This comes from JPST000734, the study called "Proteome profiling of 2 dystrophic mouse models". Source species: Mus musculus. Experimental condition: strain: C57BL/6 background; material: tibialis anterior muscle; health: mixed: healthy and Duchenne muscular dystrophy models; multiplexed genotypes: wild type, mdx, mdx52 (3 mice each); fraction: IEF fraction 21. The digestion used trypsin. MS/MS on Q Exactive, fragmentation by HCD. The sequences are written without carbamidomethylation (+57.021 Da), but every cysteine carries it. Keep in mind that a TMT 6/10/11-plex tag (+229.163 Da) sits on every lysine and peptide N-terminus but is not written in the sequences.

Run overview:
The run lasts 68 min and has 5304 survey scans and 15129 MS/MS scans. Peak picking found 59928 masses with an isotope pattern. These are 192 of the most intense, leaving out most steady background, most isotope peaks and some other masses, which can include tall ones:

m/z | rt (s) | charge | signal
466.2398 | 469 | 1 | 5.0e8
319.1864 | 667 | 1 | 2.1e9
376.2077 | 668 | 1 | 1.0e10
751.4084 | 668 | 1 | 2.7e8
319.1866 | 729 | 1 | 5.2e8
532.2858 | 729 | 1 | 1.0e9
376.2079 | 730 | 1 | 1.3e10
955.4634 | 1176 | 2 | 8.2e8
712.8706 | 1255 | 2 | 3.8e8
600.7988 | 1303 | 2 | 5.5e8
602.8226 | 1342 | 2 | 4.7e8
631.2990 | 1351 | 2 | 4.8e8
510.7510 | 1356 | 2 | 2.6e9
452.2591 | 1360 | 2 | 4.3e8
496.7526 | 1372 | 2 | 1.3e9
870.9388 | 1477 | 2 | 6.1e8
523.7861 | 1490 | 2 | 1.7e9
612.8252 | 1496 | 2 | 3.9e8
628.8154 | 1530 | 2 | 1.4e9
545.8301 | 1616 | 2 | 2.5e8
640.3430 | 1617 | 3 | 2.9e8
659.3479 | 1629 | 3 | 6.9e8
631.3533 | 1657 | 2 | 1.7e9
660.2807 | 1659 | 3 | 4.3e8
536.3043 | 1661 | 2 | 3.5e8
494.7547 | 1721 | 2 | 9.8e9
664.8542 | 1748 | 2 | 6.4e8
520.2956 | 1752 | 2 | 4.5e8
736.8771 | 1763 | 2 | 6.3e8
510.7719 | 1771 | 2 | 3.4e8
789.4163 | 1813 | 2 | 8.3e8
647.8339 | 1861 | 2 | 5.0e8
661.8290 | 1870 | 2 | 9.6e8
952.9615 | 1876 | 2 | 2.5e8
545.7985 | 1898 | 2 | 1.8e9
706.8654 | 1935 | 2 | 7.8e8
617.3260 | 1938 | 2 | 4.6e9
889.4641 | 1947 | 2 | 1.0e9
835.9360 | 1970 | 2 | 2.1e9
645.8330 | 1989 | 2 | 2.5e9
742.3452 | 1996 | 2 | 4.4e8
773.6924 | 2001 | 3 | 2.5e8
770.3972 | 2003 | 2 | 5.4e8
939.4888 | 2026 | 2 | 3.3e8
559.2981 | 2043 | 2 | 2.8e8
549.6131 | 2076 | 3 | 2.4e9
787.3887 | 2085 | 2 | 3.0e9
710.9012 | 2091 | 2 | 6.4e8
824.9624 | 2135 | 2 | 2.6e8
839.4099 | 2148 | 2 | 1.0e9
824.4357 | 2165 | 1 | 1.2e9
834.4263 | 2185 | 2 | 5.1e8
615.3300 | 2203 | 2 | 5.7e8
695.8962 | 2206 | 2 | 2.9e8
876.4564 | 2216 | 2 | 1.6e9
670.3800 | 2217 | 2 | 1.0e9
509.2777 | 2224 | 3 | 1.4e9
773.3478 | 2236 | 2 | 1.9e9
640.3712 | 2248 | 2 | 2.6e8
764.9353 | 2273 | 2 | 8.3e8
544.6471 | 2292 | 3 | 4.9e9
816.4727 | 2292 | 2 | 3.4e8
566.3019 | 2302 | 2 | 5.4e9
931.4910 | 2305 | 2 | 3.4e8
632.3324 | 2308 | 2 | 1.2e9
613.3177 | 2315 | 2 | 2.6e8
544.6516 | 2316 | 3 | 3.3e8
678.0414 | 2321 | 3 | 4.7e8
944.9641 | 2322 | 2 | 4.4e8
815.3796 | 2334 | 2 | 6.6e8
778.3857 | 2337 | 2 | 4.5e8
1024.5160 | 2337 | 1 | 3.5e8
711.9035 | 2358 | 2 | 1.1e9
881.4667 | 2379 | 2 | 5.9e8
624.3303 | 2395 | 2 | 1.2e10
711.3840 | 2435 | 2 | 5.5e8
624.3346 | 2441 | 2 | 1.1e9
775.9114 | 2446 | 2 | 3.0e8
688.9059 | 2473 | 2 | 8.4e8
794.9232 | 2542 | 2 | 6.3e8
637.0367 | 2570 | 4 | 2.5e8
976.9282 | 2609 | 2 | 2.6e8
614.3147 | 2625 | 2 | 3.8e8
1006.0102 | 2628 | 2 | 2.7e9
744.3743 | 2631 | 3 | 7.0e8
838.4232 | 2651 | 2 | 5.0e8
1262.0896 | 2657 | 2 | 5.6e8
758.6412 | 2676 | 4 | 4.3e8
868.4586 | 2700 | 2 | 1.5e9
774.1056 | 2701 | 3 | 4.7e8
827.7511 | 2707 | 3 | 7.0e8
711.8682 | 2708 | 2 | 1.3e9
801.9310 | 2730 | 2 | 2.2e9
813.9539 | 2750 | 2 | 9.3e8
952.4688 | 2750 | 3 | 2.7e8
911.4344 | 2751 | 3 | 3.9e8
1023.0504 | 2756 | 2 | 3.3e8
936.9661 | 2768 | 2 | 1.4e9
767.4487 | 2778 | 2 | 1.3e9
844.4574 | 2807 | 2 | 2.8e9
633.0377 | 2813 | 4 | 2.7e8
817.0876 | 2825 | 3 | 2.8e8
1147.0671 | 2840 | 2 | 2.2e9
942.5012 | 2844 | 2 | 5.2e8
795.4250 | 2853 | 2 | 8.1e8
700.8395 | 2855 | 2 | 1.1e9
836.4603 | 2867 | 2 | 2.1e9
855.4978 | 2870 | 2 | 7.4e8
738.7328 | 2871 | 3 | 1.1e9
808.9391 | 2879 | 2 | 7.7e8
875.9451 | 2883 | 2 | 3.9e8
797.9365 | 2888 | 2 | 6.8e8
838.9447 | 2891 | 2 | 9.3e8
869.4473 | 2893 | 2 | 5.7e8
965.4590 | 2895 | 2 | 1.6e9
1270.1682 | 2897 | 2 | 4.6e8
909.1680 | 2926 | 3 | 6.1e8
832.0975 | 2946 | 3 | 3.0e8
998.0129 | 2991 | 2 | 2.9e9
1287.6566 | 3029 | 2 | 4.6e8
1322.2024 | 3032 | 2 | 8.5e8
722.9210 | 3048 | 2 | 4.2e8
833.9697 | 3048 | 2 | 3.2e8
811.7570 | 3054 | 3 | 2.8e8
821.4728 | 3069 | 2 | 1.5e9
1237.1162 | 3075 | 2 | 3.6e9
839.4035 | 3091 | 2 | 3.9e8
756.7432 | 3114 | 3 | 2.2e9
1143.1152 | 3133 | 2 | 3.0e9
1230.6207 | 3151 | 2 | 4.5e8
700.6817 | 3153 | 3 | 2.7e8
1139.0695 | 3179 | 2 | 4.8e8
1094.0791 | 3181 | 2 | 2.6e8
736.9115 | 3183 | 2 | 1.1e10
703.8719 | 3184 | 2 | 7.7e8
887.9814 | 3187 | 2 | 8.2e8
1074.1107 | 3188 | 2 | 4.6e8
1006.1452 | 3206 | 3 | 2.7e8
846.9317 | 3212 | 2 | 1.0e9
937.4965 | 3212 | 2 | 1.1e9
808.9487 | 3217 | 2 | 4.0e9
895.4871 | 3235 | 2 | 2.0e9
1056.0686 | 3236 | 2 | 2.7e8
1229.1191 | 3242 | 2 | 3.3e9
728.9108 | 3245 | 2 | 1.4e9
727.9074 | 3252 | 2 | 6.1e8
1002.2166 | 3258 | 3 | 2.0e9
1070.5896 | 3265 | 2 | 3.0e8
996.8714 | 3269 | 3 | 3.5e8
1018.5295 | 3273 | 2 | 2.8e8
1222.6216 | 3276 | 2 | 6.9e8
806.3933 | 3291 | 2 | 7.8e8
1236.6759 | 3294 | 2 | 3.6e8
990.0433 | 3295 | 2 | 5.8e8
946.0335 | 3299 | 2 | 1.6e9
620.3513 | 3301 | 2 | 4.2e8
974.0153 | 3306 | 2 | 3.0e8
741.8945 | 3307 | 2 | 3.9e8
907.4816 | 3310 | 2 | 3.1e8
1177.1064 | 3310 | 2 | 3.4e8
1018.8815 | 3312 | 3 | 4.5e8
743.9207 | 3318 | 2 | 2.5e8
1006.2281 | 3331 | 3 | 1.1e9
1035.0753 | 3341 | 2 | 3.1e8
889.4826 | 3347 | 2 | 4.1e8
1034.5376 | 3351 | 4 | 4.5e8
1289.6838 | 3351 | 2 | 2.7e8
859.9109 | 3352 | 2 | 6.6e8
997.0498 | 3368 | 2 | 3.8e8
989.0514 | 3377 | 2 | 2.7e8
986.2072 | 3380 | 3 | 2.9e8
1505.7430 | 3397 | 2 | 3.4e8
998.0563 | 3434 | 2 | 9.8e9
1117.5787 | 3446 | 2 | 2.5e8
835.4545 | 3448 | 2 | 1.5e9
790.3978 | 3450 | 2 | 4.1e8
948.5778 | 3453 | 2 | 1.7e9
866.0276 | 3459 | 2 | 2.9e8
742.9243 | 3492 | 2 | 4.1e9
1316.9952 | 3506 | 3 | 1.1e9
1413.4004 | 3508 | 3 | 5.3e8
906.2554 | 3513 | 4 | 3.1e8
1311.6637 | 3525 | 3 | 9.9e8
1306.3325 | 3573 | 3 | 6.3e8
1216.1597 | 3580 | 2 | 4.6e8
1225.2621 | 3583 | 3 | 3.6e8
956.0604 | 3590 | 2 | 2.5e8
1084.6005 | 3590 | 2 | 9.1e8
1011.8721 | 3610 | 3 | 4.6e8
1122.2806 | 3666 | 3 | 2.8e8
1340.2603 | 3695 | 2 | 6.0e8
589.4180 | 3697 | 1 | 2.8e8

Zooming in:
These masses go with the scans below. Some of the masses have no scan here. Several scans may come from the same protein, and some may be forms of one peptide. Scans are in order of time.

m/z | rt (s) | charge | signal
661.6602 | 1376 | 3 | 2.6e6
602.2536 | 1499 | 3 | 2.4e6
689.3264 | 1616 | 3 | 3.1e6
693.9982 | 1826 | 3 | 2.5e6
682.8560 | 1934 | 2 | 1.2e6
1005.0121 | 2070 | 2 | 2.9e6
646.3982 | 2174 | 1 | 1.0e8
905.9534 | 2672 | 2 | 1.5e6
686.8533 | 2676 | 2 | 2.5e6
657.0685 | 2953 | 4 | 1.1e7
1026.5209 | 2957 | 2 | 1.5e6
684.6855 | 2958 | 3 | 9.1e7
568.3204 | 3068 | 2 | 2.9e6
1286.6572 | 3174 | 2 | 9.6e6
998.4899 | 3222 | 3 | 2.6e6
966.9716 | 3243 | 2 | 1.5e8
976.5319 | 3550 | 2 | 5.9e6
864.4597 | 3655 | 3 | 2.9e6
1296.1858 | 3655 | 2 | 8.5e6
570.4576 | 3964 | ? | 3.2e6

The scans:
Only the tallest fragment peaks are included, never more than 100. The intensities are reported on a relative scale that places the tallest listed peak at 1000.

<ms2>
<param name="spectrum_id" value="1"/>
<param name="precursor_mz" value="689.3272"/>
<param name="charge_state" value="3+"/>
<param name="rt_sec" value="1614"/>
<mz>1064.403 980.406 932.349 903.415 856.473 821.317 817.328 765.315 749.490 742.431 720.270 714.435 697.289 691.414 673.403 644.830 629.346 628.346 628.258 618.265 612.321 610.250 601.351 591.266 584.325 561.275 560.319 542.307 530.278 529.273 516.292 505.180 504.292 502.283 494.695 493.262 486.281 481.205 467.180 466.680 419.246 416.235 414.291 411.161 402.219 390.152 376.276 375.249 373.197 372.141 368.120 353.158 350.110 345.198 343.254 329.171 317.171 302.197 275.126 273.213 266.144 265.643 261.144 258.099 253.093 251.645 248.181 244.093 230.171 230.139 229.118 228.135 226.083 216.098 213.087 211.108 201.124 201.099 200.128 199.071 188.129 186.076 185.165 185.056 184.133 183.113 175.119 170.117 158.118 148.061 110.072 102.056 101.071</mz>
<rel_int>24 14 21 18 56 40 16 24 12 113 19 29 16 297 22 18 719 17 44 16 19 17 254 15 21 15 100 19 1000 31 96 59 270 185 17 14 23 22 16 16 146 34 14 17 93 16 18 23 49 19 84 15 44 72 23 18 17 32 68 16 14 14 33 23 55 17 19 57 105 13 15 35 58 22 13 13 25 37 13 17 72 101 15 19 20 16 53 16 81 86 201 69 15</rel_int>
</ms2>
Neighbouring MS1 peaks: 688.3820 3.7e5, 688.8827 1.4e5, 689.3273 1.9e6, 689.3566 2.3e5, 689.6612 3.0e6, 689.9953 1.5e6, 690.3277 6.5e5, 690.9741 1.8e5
Matched peaks:
148.061  y1 +E
261.144  y2 +L
628.258  y5 +HDD
765.315  y6 +H
980.406  y8 +SQ
345.198  b1 +D
402.219  b2 +G
530.278  b3 +Q
629.346  b4 +V
742.431  b5 +I
856.473  b6 +N
903.415  b14^2+
610.250  y5-H2O
612.321  b4-NH3
502.283  a3
601.351  a4
714.435  a5
201.124  int(DL-CO)
216.098  int(SQ)
226.083  int(NE-H2O)
228.135  int(QV)
229.118  int(DL)
244.093  int(NE)
253.093  int(HD)
275.126  int(HH)
353.158  int(SQH)
368.120  int(HDD)
390.152  int(HHD)
481.205  int(HDDL)
505.180  int(HHDD)
101.071  imm. Q
102.056  imm. E
110.072  imm. H
230.171  intact tag
Putative IDs:
* DGQVINETSQHHDDLE	very high

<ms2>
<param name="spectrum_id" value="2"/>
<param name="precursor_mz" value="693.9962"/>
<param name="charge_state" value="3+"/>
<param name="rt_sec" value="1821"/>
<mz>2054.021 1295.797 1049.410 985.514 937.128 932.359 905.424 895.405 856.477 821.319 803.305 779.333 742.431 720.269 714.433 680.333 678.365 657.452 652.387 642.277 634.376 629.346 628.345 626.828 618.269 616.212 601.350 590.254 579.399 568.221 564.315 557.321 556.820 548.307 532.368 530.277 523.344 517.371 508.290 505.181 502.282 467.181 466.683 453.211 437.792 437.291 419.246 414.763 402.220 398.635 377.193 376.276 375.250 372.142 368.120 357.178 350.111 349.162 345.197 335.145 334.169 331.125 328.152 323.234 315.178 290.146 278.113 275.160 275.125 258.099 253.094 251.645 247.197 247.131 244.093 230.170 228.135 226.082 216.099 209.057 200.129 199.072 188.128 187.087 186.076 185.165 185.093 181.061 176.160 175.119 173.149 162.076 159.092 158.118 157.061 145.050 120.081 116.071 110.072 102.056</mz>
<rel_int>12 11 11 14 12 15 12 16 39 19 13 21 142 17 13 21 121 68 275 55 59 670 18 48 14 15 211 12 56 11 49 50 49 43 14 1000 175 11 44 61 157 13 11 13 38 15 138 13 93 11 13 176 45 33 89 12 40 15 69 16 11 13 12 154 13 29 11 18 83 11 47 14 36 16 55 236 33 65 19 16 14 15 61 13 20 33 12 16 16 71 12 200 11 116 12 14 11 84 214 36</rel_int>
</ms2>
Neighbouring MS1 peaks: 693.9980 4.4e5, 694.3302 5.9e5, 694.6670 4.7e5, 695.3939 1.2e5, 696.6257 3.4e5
Compared with scan 1, the neutral mass is about 14.01 Da heavier. The peaks in common include scan 1's b1, b2, b3, b4, b5 and b6. Moved by the same mass: that scan's y5 to 642.277, y6 to 779.333.
Matched peaks:
162.076  y1 +E(+14.02)
275.160  y2 +L
642.277  y5 +HDD
779.333  y6 +H
345.197  b1 +D
402.220  b2 +G
530.277  b3 +Q
629.346  b4 +V
742.431  b5 +I
856.477  b6 +N
985.514  b7 +E
502.282  a3
601.350  a4
714.433  a5
216.099  int(SQ)
226.082  int(NE-H2O)
228.135  int(QV)
244.093  int(NE)
247.131  int(HH-CO)
253.094  int(HD)
275.125  int(HH)
357.178  int(INE)
368.120  int(HDD)
505.181  int(HHDD)
102.056  imm. E
110.072  imm. H
230.170  intact tag
Putative IDs:
* DGQVINETSQHHDDLE(+14.02)	high

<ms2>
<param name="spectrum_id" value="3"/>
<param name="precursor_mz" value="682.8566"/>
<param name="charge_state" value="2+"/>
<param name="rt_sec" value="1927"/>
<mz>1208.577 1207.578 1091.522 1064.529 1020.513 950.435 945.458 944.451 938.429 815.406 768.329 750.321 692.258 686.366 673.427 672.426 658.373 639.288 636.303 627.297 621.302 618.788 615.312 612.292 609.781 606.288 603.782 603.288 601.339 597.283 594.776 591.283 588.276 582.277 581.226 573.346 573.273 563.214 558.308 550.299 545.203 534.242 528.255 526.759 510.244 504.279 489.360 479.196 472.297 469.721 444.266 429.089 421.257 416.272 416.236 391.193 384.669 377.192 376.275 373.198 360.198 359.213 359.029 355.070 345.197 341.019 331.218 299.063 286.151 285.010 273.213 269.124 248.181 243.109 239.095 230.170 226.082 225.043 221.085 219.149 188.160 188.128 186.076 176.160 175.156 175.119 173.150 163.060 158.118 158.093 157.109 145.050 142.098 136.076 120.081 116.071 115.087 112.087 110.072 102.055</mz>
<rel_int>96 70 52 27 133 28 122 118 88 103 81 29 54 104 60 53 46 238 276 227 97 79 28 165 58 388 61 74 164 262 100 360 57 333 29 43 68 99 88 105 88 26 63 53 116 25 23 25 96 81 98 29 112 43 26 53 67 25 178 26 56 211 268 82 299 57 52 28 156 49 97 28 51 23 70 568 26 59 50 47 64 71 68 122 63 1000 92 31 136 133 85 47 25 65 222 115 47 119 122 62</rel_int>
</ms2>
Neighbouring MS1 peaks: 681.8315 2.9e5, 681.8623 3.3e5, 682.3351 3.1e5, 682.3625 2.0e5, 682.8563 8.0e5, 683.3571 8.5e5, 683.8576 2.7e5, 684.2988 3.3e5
Matched peaks:
175.119  y1 +R
421.257  y3 +FV
550.299  y4 +E
1020.513  y8
345.197  b1 +D
444.266  b2 +V
558.308  b3 +N
686.366  b4 +Q
815.406  b5 +Q(+0.98)
944.451  b6 +E
1091.522  b7 +F
157.109  y1-H2O
158.093  y1-NH3
416.272  a2
658.373  a4
102.055  imm. E
112.087  imm. R-NH3
120.081  imm. F
230.170  intact tag
945.458  b6 isotope
Putative IDs:
* DVNQQ(+0.98)EFVR	high

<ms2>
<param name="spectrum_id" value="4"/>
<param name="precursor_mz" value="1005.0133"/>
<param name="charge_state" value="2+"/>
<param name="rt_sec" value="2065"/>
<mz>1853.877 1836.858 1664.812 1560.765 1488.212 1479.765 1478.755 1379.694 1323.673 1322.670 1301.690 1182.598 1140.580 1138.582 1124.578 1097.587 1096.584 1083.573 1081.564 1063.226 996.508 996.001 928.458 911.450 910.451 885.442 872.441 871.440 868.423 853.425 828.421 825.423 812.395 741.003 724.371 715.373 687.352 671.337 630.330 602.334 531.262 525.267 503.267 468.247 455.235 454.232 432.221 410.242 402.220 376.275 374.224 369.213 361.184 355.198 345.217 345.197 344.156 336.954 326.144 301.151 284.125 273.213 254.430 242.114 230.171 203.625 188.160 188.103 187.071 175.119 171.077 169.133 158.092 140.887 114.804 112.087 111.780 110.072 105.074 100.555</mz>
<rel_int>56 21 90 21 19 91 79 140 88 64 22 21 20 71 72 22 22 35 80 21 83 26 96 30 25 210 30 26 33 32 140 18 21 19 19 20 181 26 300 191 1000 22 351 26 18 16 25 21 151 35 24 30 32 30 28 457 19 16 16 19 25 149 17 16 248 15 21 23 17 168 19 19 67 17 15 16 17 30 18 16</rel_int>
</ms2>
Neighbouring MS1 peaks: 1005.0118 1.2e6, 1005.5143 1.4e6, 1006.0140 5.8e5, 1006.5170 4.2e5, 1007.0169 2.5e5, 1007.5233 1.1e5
Matched peaks:
175.119  y1 +R
361.184  y3 +GE
432.221  y4 +A
715.373  y7 +P(+15.99)GL
828.421  y8 +P(+15.99)
885.442  y9 +G
1081.564  y11 +PV
1138.582  y12 +G
1322.670  y14 +PS
1379.694  y15 +G
1478.755  y16 +V
1664.812  y18 +GE
345.197  b1 +D
402.220  b2 +G
531.262  b3 +E
630.330  b4 +V
687.352  b5 +G
871.440  b7 +PS
928.458  b8 +G
1124.578  b10 +PV
158.092  y1-NH3
344.156  y3-NH3
868.423  y9-NH3
853.425  b7-H2O
910.451  b8-H2O
374.224  a2
503.267  a3
602.334  a4
1096.584  a10
996.001  parent-H2O^2+
171.077  int(GP(+15.99))
187.071  int(GE)
242.114  int(GPS)
284.125  int(GP(+15.99)P(+15.99))
355.198  int(P(+15.99)GLA)
468.247  int(P(+15.99)P(+15.99)GLA)
525.267  int(P(+15.99)P(+15.99)GLAG)
112.087  imm. R-NH3
230.171  intact tag
1097.587  a10 isotope
1323.673  y14 isotope
1479.765  y16 isotope
Putative IDs:
* DGEVGPSGPVGP(+15.99)P(+15.99)GLAGER	moderate

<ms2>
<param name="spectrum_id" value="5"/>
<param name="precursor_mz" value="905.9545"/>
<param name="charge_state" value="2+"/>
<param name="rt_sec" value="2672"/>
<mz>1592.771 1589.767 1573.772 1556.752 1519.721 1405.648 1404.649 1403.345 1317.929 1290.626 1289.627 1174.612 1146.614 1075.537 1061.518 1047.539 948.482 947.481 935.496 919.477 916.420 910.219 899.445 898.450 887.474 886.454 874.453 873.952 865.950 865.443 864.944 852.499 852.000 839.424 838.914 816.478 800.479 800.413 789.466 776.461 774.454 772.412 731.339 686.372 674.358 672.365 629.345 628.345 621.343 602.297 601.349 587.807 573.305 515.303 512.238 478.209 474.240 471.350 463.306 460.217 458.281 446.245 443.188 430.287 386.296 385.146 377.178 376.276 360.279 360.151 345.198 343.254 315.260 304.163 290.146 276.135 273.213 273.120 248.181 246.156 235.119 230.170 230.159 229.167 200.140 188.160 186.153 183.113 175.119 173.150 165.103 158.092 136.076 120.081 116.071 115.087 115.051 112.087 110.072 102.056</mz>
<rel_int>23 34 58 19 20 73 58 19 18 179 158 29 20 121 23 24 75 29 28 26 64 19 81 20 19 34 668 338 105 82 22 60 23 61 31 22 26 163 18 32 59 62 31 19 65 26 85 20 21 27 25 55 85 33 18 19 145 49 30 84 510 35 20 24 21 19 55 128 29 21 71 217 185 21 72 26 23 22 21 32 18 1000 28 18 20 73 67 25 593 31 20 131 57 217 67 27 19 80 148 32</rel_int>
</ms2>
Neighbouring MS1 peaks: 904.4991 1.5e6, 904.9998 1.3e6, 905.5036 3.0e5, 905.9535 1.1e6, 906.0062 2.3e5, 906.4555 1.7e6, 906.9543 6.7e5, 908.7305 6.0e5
Matched peaks:
175.119  y1 +R
290.146  y2 +D
377.178  y3 +S
343.254  b1 +I
458.281  b2 +D
515.303  b3 +G
629.345  b4 +N
686.372  b5 +G
800.413  b6 +N
947.481  b7 +F
1075.537  b8 +Q
1174.612  b9 +V
158.092  y1-NH3
273.120  y2-NH3
360.151  y3-NH3
460.217  y4-CH4SO
672.365  y6-CH4SO
1289.627  y12-CH4SO
1404.649  y13-CH4SO
315.260  a1
430.287  a2
601.349  a4
772.412  a6
1047.539  a8
1146.614  a9
873.952  parent-CH4SO^2+
112.087  imm. R-NH3
120.081  imm. F
230.170  intact tag
874.453  parent-CH4SO^2+ isotope
1290.626  y12-CH4SO isotope
1405.648  y13-CH4SO isotope
Putative IDs:
* IDGNGNFQVLM(+15.99)SDR	very high

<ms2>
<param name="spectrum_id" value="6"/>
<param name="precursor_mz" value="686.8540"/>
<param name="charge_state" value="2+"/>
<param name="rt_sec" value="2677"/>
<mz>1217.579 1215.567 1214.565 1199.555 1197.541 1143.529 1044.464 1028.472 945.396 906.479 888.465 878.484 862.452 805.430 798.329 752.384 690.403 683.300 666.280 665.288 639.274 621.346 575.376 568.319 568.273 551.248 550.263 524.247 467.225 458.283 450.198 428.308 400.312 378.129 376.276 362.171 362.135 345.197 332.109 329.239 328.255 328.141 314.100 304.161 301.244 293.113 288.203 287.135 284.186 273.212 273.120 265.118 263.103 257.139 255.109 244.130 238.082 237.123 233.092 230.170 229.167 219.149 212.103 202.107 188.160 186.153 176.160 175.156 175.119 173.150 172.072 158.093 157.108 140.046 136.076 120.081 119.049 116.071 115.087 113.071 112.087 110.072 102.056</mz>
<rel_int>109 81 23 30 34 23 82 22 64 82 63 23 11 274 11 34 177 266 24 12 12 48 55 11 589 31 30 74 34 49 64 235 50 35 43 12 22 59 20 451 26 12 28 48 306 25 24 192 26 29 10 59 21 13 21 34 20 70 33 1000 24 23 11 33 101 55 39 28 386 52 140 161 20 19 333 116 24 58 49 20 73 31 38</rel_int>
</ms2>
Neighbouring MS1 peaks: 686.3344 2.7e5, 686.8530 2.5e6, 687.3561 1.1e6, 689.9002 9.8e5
Matched peaks: nothing assigned
Putative IDs: unknown

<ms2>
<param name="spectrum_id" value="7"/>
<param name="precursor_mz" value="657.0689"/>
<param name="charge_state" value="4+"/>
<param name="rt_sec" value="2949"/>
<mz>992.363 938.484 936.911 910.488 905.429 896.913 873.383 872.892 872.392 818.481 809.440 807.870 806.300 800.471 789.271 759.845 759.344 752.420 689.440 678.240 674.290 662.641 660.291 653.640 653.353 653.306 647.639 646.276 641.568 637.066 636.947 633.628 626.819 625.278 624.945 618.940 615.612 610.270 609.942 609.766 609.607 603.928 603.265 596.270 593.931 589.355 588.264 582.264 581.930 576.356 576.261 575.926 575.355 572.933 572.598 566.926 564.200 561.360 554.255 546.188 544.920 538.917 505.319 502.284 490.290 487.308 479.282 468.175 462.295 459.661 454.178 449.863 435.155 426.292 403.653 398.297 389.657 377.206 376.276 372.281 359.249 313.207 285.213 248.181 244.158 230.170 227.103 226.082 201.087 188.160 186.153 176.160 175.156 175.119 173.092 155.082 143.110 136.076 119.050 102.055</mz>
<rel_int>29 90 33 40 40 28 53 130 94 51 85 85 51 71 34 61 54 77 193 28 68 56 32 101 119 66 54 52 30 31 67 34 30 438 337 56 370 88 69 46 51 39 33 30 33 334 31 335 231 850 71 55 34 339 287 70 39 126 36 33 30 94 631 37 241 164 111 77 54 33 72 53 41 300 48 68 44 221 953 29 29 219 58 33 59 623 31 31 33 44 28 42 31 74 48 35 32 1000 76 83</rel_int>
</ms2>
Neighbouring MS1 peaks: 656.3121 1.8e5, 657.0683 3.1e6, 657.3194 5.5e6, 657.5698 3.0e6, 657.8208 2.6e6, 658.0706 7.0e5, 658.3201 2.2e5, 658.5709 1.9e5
Matched peaks:
376.276  y1 +K
505.319  y2 +E
576.356  y3 +A
689.440  y4 +I
818.481  y5 +E
626.819  y9^2+
905.429  y14^2+
377.206  b1 +M(+15.99)
490.290  b2 +L
653.353  b3 +Y
359.249  y1-NH3
487.308  y2-H2O
244.158  y2-H2O^2+
800.471  y5-H2O
896.913  y14-NH3^2+
426.292  b2-CH4SO
589.355  b3-CH4SO
752.420  b4-CH4SO
809.440  b5-CH4SO
938.484  b6-CH4SO
462.295  a2
435.155  int(LGPE(+37.95))
102.055  imm. E
136.076  imm. Y
230.170  intact tag
Putative IDs:
* M(+15.99)LYYGENQELGPEEIAEK with a calcium ion in place of two protons (+37.947 Da) (unlocalised)	high

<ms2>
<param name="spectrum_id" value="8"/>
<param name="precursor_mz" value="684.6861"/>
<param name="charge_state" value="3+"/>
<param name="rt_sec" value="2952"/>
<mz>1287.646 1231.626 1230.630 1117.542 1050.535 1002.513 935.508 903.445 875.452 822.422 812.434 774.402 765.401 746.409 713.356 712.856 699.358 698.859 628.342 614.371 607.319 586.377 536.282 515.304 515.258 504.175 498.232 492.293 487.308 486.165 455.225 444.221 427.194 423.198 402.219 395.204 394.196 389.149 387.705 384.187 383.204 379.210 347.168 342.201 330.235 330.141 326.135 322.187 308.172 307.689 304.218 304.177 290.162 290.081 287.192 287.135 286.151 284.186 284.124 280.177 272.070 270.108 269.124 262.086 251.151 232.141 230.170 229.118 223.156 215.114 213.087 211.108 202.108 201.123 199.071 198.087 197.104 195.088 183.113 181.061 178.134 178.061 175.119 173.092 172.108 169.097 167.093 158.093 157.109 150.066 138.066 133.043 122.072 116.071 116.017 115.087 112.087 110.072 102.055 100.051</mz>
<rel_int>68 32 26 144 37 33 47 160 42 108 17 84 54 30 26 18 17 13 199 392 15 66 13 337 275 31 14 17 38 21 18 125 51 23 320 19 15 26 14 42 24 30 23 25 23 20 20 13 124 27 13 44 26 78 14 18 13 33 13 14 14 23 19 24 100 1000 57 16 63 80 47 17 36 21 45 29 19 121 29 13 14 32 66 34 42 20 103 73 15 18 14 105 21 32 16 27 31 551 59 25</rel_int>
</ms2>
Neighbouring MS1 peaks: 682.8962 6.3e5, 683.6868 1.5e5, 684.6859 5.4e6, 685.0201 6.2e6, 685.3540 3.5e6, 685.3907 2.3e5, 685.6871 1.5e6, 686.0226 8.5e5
Matched peaks:
175.119  y1 +R
232.141  y2 +G
347.168  y3 +D
444.221  y4 +P
515.258  y5 +A
628.342  y6 +L
765.401  y7 +H
383.204  y7^2+
822.422  y8 +G
935.508  y9 +L
1050.535  y10 +D
287.192  b1 +G
402.219  b2 +D
515.304  b3 +L
614.371  b4 +V
774.402  b5 +C
903.445  b6 +E
1002.513  b7 +V
1117.542  b8 +D
1230.630  b9 +L
1287.646  b10 +G
712.856  b11^2+ +H
157.109  y1-H2O
158.093  y1-NH3
215.114  y2-NH3
330.141  y3-NH3
427.194  y4-NH3
498.232  y5-NH3
487.308  a3
586.377  a4
746.409  a5
875.452  a6
167.093  int(GH-CO)
169.097  int(AP)
195.088  int(GH)
201.123  int(DL-CO)
213.087  int(PD)
223.156  int(HL-CO)
229.118  int(DL)
251.151  int(HL)
262.086  int(CE-CO)
270.108  int(PDG)
272.070  int(CE-H2O)
284.124  int(APD)
290.081  int(CE)
308.172  int(LGH)
322.187  int(HLA)
379.210  int(GHLA)
389.149  int(VCE)
423.198  int(DLGH)
504.175  int(CEVD)
102.055  imm. E
110.072  imm. H
112.087  imm. R-NH3
133.043  imm. C(cam)
230.170  intact tag
713.356  b11^2+ isotope
1231.626  b9 isotope
Putative IDs:
* GDLVCEVDLGHLAPDGR	very high

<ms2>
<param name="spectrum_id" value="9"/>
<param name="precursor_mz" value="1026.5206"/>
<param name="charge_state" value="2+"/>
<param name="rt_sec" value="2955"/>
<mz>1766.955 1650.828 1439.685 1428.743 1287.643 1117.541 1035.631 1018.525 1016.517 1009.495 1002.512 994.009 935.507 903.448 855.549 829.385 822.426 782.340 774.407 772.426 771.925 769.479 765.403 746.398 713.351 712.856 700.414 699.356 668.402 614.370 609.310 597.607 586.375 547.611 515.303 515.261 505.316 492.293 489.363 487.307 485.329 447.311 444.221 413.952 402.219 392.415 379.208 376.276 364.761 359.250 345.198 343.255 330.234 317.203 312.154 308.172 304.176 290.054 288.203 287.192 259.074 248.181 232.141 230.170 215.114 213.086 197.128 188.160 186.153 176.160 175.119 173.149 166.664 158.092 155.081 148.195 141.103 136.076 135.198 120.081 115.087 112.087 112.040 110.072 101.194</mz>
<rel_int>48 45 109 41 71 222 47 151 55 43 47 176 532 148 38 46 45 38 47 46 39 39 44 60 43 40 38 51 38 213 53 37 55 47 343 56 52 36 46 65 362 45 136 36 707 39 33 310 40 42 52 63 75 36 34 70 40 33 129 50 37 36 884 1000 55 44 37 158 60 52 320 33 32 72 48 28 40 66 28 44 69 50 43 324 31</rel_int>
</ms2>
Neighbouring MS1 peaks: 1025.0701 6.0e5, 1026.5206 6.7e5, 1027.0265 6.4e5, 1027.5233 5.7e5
Same neutral mass as scan 8, in a different charge state and at about the same time. Recurring here: that scan's b11^2+, y1, y2, y4, y5, y7, y8 and y9.
Matched peaks:
175.119  y1 +R
232.141  y2 +G
444.221  y4 +PD
515.261  y5 +A
765.403  y7 +HL
822.426  y8 +G
935.507  y9 +L
1650.828  y15
287.192  b1 +G
402.219  b2 +D
515.303  b3 +L
614.370  b4 +V
774.407  b5 +C
903.448  b6 +E
1002.512  b7 +V
1117.541  b8 +D
1287.643  b10 +LG
712.856  b11^2+ +H
158.092  y1-NH3
215.114  y2-NH3
487.307  a3
586.375  a4
213.086  int(PD)
308.172  int(LGH)
379.208  int(GHLA)
110.072  imm. H
112.087  imm. R-NH3
230.170  intact tag
713.351  b11^2+ isotope
Putative IDs:
* GDLVCEVDLGHLAPDGR	very high

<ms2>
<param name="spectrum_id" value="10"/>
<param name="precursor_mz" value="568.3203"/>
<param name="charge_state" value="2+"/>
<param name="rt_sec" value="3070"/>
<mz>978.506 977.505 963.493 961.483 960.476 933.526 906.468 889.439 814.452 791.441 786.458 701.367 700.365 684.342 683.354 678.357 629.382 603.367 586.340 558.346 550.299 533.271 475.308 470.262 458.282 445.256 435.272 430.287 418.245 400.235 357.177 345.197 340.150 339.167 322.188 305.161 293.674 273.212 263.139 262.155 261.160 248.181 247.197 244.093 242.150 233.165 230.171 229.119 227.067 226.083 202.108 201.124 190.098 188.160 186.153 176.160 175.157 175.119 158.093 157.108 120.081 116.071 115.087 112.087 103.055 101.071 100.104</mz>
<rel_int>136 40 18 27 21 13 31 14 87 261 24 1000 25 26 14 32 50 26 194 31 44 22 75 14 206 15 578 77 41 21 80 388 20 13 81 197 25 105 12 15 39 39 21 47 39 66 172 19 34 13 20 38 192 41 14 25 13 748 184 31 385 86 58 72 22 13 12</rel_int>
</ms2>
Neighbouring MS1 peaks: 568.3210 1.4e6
Matched peaks:
175.119  y1 +R
322.188  y2 +F
435.272  y3 +L
550.299  y4 +D
678.357  y5 +Q
791.441  y6 +L
345.197  b1 +D
458.282  b2 +L
586.340  b3 +Q
701.367  b4 +D
814.452  b5 +L
157.108  y1-H2O
158.093  y1-NH3
305.161  y2-NH3
418.245  y3-NH3
533.271  y4-NH3
683.354  b4-H2O
684.342  b4-NH3
430.287  a2
558.346  a3
786.458  a5
201.124  int(DL-CO)
229.119  int(DL)
233.165  int(LF-CO)
242.150  int(LQ)
244.093  int(QD)
261.160  int(LF)
357.177  int(LQD)
470.262  int(LQDL)
101.071  imm. Q
112.087  imm. R-NH3
120.081  imm. F
230.171  intact tag
Putative IDs:
* DLQDLFR	high

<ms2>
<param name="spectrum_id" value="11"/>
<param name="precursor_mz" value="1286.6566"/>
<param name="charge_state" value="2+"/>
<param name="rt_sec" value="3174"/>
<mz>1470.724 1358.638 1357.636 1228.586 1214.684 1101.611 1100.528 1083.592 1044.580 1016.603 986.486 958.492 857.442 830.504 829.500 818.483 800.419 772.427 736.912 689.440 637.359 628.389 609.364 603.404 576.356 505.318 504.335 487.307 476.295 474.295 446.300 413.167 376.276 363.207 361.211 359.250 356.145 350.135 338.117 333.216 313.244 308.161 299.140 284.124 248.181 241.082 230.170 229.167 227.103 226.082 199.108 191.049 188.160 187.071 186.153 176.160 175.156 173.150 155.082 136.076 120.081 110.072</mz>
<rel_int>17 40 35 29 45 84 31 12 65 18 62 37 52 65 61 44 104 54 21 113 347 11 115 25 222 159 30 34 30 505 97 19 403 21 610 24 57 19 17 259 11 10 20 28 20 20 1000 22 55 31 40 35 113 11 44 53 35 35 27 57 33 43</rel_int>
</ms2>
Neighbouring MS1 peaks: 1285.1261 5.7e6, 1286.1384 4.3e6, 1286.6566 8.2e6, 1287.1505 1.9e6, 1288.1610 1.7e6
Matched peaks:
376.276  y1 +K
505.318  y2 +E
576.356  y3 +A
689.440  y4 +I
818.483  y5 +E
1044.580  y7 +PE
1214.684  y9 +LG
361.211  b1 +M
474.295  b2 +L
637.359  b3 +Y
800.419  b4 +Y
857.442  b5 +G
986.486  b6 +E
1100.528  b7 +N
1228.586  b8 +Q
1357.636  b9 +E
1470.724  b10 +L
359.250  y1-NH3
487.307  y2-H2O
1083.592  y8-H2O
333.216  a1
446.300  a2
609.364  a3
772.427  a4
958.492  a6
155.082  int(GP)
187.071  int(GE)
199.108  int(PE-CO)
227.103  int(PE)
284.124  int(GPE)
350.135  int(YGE)
356.145  int(PEE)
413.167  int(GPEE)
136.076  imm. Y
230.170  intact tag
1358.638  b9 isotope
Putative IDs:
* MLYYGENQELGPEEIAEK with an M+1 precursor	very high

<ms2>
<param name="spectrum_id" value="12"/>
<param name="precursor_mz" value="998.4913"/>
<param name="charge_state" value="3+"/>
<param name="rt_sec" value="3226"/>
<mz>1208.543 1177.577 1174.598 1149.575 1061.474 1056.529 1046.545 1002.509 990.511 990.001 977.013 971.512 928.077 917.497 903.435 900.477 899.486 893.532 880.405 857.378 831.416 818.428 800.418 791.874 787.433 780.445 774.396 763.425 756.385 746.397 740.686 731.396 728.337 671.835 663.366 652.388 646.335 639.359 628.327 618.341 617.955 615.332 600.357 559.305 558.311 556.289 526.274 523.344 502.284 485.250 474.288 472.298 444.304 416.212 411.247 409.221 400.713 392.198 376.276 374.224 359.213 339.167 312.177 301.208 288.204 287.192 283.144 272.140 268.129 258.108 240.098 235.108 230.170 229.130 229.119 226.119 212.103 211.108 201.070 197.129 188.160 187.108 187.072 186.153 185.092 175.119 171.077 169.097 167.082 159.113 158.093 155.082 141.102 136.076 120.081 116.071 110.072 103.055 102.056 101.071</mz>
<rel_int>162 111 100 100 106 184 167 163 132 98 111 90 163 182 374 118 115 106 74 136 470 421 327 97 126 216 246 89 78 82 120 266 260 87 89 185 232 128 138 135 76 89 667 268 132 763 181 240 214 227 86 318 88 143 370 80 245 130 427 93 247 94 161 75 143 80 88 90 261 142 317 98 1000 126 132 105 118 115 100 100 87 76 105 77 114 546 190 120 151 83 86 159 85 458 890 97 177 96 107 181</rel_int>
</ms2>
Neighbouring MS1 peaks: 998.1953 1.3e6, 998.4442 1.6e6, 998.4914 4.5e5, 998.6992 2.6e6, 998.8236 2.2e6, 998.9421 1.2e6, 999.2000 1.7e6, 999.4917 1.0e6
Matched peaks:
175.119  y1 +R
312.177  y2 +H
411.247  y3 +V
526.274  y4 +D
639.359  y5 +I
900.477  y7 +NF
1177.577  y9 +YN
359.213  b1 +E
472.298  b2 +I
600.357  b3 +Q
731.396  b4 +M
818.428  b5 +S
917.497  b6 +V
1046.545  b7 +E
1174.598  b8 +Q
158.093  y1-NH3
800.418  b5-H2O
899.486  b6-H2O
444.304  a2
101.071  imm. Q
102.056  imm. E
110.072  imm. H
120.081  imm. F
136.076  imm. Y
230.170  intact tag
Putative IDs:
* EIQMSVEQIDPSTEYNNFIDVHR	very high

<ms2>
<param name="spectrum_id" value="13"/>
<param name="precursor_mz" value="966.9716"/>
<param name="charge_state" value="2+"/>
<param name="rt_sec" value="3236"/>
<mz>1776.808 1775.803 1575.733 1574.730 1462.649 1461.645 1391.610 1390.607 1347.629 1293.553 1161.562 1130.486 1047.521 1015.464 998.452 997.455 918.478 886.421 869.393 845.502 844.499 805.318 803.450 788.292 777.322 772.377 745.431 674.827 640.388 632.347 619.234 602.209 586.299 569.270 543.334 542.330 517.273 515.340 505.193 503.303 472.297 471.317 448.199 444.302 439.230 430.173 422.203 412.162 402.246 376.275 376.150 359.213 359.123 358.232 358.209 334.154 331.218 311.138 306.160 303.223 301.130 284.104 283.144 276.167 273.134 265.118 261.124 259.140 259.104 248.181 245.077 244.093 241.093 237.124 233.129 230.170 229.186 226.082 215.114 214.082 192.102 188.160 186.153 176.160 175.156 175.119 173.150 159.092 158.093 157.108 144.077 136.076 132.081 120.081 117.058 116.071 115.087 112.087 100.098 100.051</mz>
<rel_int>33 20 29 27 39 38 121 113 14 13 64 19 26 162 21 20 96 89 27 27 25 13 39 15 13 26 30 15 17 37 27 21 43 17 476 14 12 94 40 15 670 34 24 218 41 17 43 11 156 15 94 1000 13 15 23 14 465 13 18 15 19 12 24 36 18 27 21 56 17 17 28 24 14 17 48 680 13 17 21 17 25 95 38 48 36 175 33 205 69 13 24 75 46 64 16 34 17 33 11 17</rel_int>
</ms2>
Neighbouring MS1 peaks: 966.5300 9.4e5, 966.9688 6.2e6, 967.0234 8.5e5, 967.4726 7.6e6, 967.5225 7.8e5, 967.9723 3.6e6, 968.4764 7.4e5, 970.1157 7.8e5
Matched peaks:
175.119  y1 +R
276.167  y2 +T
439.230  y3 +Y
586.299  y4 +F
772.377  y5 +W
886.421  y6 +N
1015.464  y7 +E
1130.486  y8 +D
1293.553  y9 +Y
1390.607  y10 +P
1461.645  y11 +A
1574.730  y12 +L
359.213  b1 +E
472.297  b2 +L
543.334  b3 +A
640.388  b4 +P
803.450  b5 +Y
918.478  b6 +D
1047.521  b7 +E
1161.562  b8 +N
157.108  y1-H2O
158.093  y1-NH3
259.140  y2-NH3
422.203  y3-NH3
569.270  y4-NH3
869.393  y6-NH3
997.455  y7-H2O
331.218  a1
444.302  a2
515.340  a3
226.082  int(EN-H2O)
233.129  int(PY-CO)
237.124  int(YT-CO)
244.093  int(EN)
245.077  int(DE)
261.124  int(PY)
265.118  int(YT)
273.134  int(NW-CO)
283.144  int(FY-CO)
301.130  int(NW)
306.160  int(WF-CO)
311.138  int(FY)
334.154  int(WF)
359.123  int(DEN)
376.150  int(PYD)
412.162  int(ENW-H2O)
430.173  int(ENW)
448.199  int(NWF)
505.193  int(PYDE)
619.234  int(PYDEN)
805.318  int(PYDENW)
112.087  imm. R-NH3
120.081  imm. F
136.076  imm. Y
159.092  imm. W
230.170  intact tag
998.452  y7-H2O isotope
1391.610  y10 isotope
1462.649  y11 isotope
1575.733  y12 isotope
Putative IDs:
* ELAPYDENWFYTR	very high

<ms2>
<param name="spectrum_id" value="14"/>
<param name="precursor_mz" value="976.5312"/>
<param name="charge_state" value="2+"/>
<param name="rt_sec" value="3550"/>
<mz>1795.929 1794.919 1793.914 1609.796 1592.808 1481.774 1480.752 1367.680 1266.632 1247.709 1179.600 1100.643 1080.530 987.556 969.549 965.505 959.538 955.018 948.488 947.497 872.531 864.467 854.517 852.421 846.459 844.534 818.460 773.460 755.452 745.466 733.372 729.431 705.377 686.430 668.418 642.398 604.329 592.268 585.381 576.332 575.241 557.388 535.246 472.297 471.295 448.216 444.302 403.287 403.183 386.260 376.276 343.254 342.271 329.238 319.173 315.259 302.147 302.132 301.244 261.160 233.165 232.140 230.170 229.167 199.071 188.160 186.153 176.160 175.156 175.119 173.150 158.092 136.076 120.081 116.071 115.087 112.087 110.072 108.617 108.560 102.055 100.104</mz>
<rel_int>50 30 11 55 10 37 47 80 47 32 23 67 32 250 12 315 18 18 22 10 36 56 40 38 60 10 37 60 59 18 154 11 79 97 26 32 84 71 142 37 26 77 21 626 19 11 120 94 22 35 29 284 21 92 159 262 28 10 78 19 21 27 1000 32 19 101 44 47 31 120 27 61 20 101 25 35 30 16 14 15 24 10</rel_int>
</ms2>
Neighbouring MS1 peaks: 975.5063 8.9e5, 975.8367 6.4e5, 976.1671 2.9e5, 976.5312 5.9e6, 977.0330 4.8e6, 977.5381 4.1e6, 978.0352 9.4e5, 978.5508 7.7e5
Matched peaks:
175.119  y1 +R
232.140  y2 +G
319.173  y3 +S
448.216  y4 +E
535.246  y5 +S
592.268  y6 +G
852.421  y8 +FL
965.505  y9 +L
1080.530  y10 +D
1179.600  y11 +V
1266.632  y12 +S
1367.680  y13 +T
1480.752  y14 +I
1609.796  y15 +E
343.254  b1 +I
472.297  b2 +E
585.381  b3 +I
686.430  b4 +T
773.460  b5 +S
872.531  b6 +V
987.556  b7 +D
1100.643  b8 +L
1247.709  b9 +F
158.092  y1-NH3
302.147  y3-NH3
575.241  y6-NH3
947.497  y9-H2O
668.418  b4-H2O
755.452  b5-H2O
854.517  b6-H2O
969.549  b7-H2O
315.259  a1
444.302  a2
557.388  a3
745.466  a5
844.534  a6
233.165  int(LF-CO)
261.160  int(LF)
302.132  int(SVD)
403.183  int(TSVD)
102.055  imm. E
112.087  imm. R-NH3
120.081  imm. F
230.170  intact tag
Putative IDs:
* IEITSVDLFLGSESGR	very high

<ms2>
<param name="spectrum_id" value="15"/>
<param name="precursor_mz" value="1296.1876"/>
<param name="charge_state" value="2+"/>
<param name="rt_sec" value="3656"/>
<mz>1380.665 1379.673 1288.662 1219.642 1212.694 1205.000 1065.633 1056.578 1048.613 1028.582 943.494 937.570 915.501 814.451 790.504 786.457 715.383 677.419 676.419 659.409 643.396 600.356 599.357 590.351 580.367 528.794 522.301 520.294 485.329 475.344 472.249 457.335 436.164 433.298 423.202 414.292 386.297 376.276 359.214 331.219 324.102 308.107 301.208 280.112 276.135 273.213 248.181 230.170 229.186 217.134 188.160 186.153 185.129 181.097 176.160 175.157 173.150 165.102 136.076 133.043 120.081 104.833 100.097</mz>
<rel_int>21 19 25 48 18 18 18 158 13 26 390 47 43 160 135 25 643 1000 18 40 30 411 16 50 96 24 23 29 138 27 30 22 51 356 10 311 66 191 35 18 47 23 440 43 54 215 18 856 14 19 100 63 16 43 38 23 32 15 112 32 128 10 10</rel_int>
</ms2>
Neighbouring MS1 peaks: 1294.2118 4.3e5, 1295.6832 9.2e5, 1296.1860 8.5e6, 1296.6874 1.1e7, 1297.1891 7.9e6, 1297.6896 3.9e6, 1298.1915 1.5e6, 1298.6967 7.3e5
Matched peaks:
376.276  y1 +K
433.298  y2 +G
580.367  y3 +F
677.419  y4 +P
790.504  y5 +L
937.570  y6 +F
1065.633  y7 +Q
1212.694  y8 +F
301.208  b1 +A
414.292  b2 +L
485.329  b3 +A
600.356  b4 +D
715.383  b5 +D
814.451  b6 +V
943.494  b7 +E
1056.578  b8 +L
1219.642  b9 +Y
1379.673  b10 +C
659.409  y4-H2O
1048.613  y7-NH3
273.213  a1
386.297  a2
457.335  a3
786.457  a6
915.501  a7
1028.582  a8
185.129  int(LA)
276.135  int(FQ)
280.112  int(CF-CO)
308.107  int(CF)
324.102  int(YC)
423.202  int(FQF)
436.164  int(CFQ)
120.081  imm. F
133.043  imm. C(cam)
136.076  imm. Y
230.170  intact tag
1380.665  b10 isotope
Putative IDs:
* ALADDVELYCFQFLPFGK	very high

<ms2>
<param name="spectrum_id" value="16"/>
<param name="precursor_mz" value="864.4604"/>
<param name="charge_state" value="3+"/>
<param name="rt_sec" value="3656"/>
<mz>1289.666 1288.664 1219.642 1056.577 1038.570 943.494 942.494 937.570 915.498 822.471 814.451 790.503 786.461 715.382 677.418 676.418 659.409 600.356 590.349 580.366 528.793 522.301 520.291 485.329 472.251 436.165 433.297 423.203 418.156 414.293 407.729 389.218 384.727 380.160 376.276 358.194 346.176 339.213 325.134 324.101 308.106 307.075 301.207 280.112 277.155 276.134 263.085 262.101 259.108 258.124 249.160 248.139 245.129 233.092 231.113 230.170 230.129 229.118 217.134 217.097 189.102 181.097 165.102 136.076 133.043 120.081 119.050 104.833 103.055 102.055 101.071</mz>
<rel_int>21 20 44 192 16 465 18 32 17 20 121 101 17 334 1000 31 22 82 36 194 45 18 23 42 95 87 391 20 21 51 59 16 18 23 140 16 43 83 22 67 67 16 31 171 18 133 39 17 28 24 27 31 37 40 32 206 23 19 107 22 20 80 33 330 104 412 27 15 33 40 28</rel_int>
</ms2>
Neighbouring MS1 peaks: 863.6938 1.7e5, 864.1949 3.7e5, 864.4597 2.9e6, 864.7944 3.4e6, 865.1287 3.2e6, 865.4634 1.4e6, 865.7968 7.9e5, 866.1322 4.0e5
Same neutral mass as scan 15, at another charge and at about the same time. Recurring here: scan 15's b8, b9, y1, y2, y3, y4, y5 and y6.
Matched peaks:
376.276  y1 +K
433.297  y2 +G
580.366  y3 +F
677.418  y4 +P
339.213  y4^2+
790.503  y5 +L
937.570  y6 +F
301.207  b1 +A
414.293  b2 +L
485.329  b3 +A
600.356  b4 +D
715.382  b5 +D
814.451  b6 +V
943.494  b7 +E
1056.577  b8 +L
1219.642  b9 +Y
659.409  y4-H2O
1038.570  b8-H2O
786.461  a6
915.498  a7
217.134  int(PF-CO)
229.118  int(VE)
245.129  int(PF)
248.139  int(FQ-CO)
249.160  int(LY-CO)
276.134  int(FQ)
277.155  int(LY)
280.112  int(CF-CO)
308.106  int(CF)
324.101  int(YC)
389.218  int(QFL)
423.203  int(FQF)
436.165  int(CFQ)
101.071  imm. Q
102.055  imm. E
120.081  imm. F
133.043  imm. C(cam)
136.076  imm. Y
230.170  intact tag
Putative IDs:
* ALADDVELYCFQFLPFGK	very high

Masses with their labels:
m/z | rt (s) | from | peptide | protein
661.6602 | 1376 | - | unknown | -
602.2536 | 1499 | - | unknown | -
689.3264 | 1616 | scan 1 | DGQVINETSQHHDDLE | Vim
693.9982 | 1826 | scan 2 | DGQVINETSQHHDDLE(+14.02) | Vim
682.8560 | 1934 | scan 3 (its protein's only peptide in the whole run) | DVNQQ(+0.98)EFVR | Rps19 (rests on one peptide)
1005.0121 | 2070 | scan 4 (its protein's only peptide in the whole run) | DGEVGPSGPVGP(+15.99)P(+15.99)GLAGER (uncertain) | Col5a2, if the peptide is right (rests on one peptide)
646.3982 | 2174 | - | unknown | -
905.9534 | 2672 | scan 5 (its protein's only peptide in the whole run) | IDGNGNFQVLM(+15.99)SDR | Vwf (rests on one peptide)
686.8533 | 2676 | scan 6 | unknown | -
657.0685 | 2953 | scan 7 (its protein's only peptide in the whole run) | M(+15.99)LYYGENQELGPEEIAEK + a calcium ion in place of two protons (+37.947 Da) (site open) | Lama4 (rests on one peptide)
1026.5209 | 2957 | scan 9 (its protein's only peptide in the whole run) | GDLVCEVDLGHLAPDGR | Ptgr3 (rests on one peptide)
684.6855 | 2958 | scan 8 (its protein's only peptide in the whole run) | GDLVCEVDLGHLAPDGR | Ptgr3 (rests on one peptide)
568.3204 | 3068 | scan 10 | DLQDLFR | Cpt1b (or a close relative)
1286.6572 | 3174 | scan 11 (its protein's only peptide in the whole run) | MLYYGENQELGPEEIAEK with an M+1 precursor | Lama4 (rests on one peptide)
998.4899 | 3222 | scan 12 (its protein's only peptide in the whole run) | EIQMSVEQIDPSTEYNNFIDVHR | Fer (rests on one peptide)
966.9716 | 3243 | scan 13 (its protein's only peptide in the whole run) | ELAPYDENWFYTR | Rps19 (rests on one peptide)
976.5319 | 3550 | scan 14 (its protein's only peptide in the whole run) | IEITSVDLFLGSESGR | Trappc11 (rests on one peptide)
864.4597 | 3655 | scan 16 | ALADDVELYCFQFLPFGK | Cpt1b
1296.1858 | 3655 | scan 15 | ALADDVELYCFQFLPFGK | Cpt1b
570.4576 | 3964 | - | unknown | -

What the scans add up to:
- Scans 3 and 13: 2 peptides of Small ribosomal subunit protein eS19 (Rps19, Q9CZX8). These scans cover residues 8-16 and 44-56 of its 145 residues.
- Scans 10, 15 and 16: 2 peptides of Carnitine O-palmitoyltransferase 1, muscle isoform (Cpt1b, Q924X2). These scans cover residues 539-556 and 628-634 of its 772 residues. 1 of the peptides could also come from a close relative.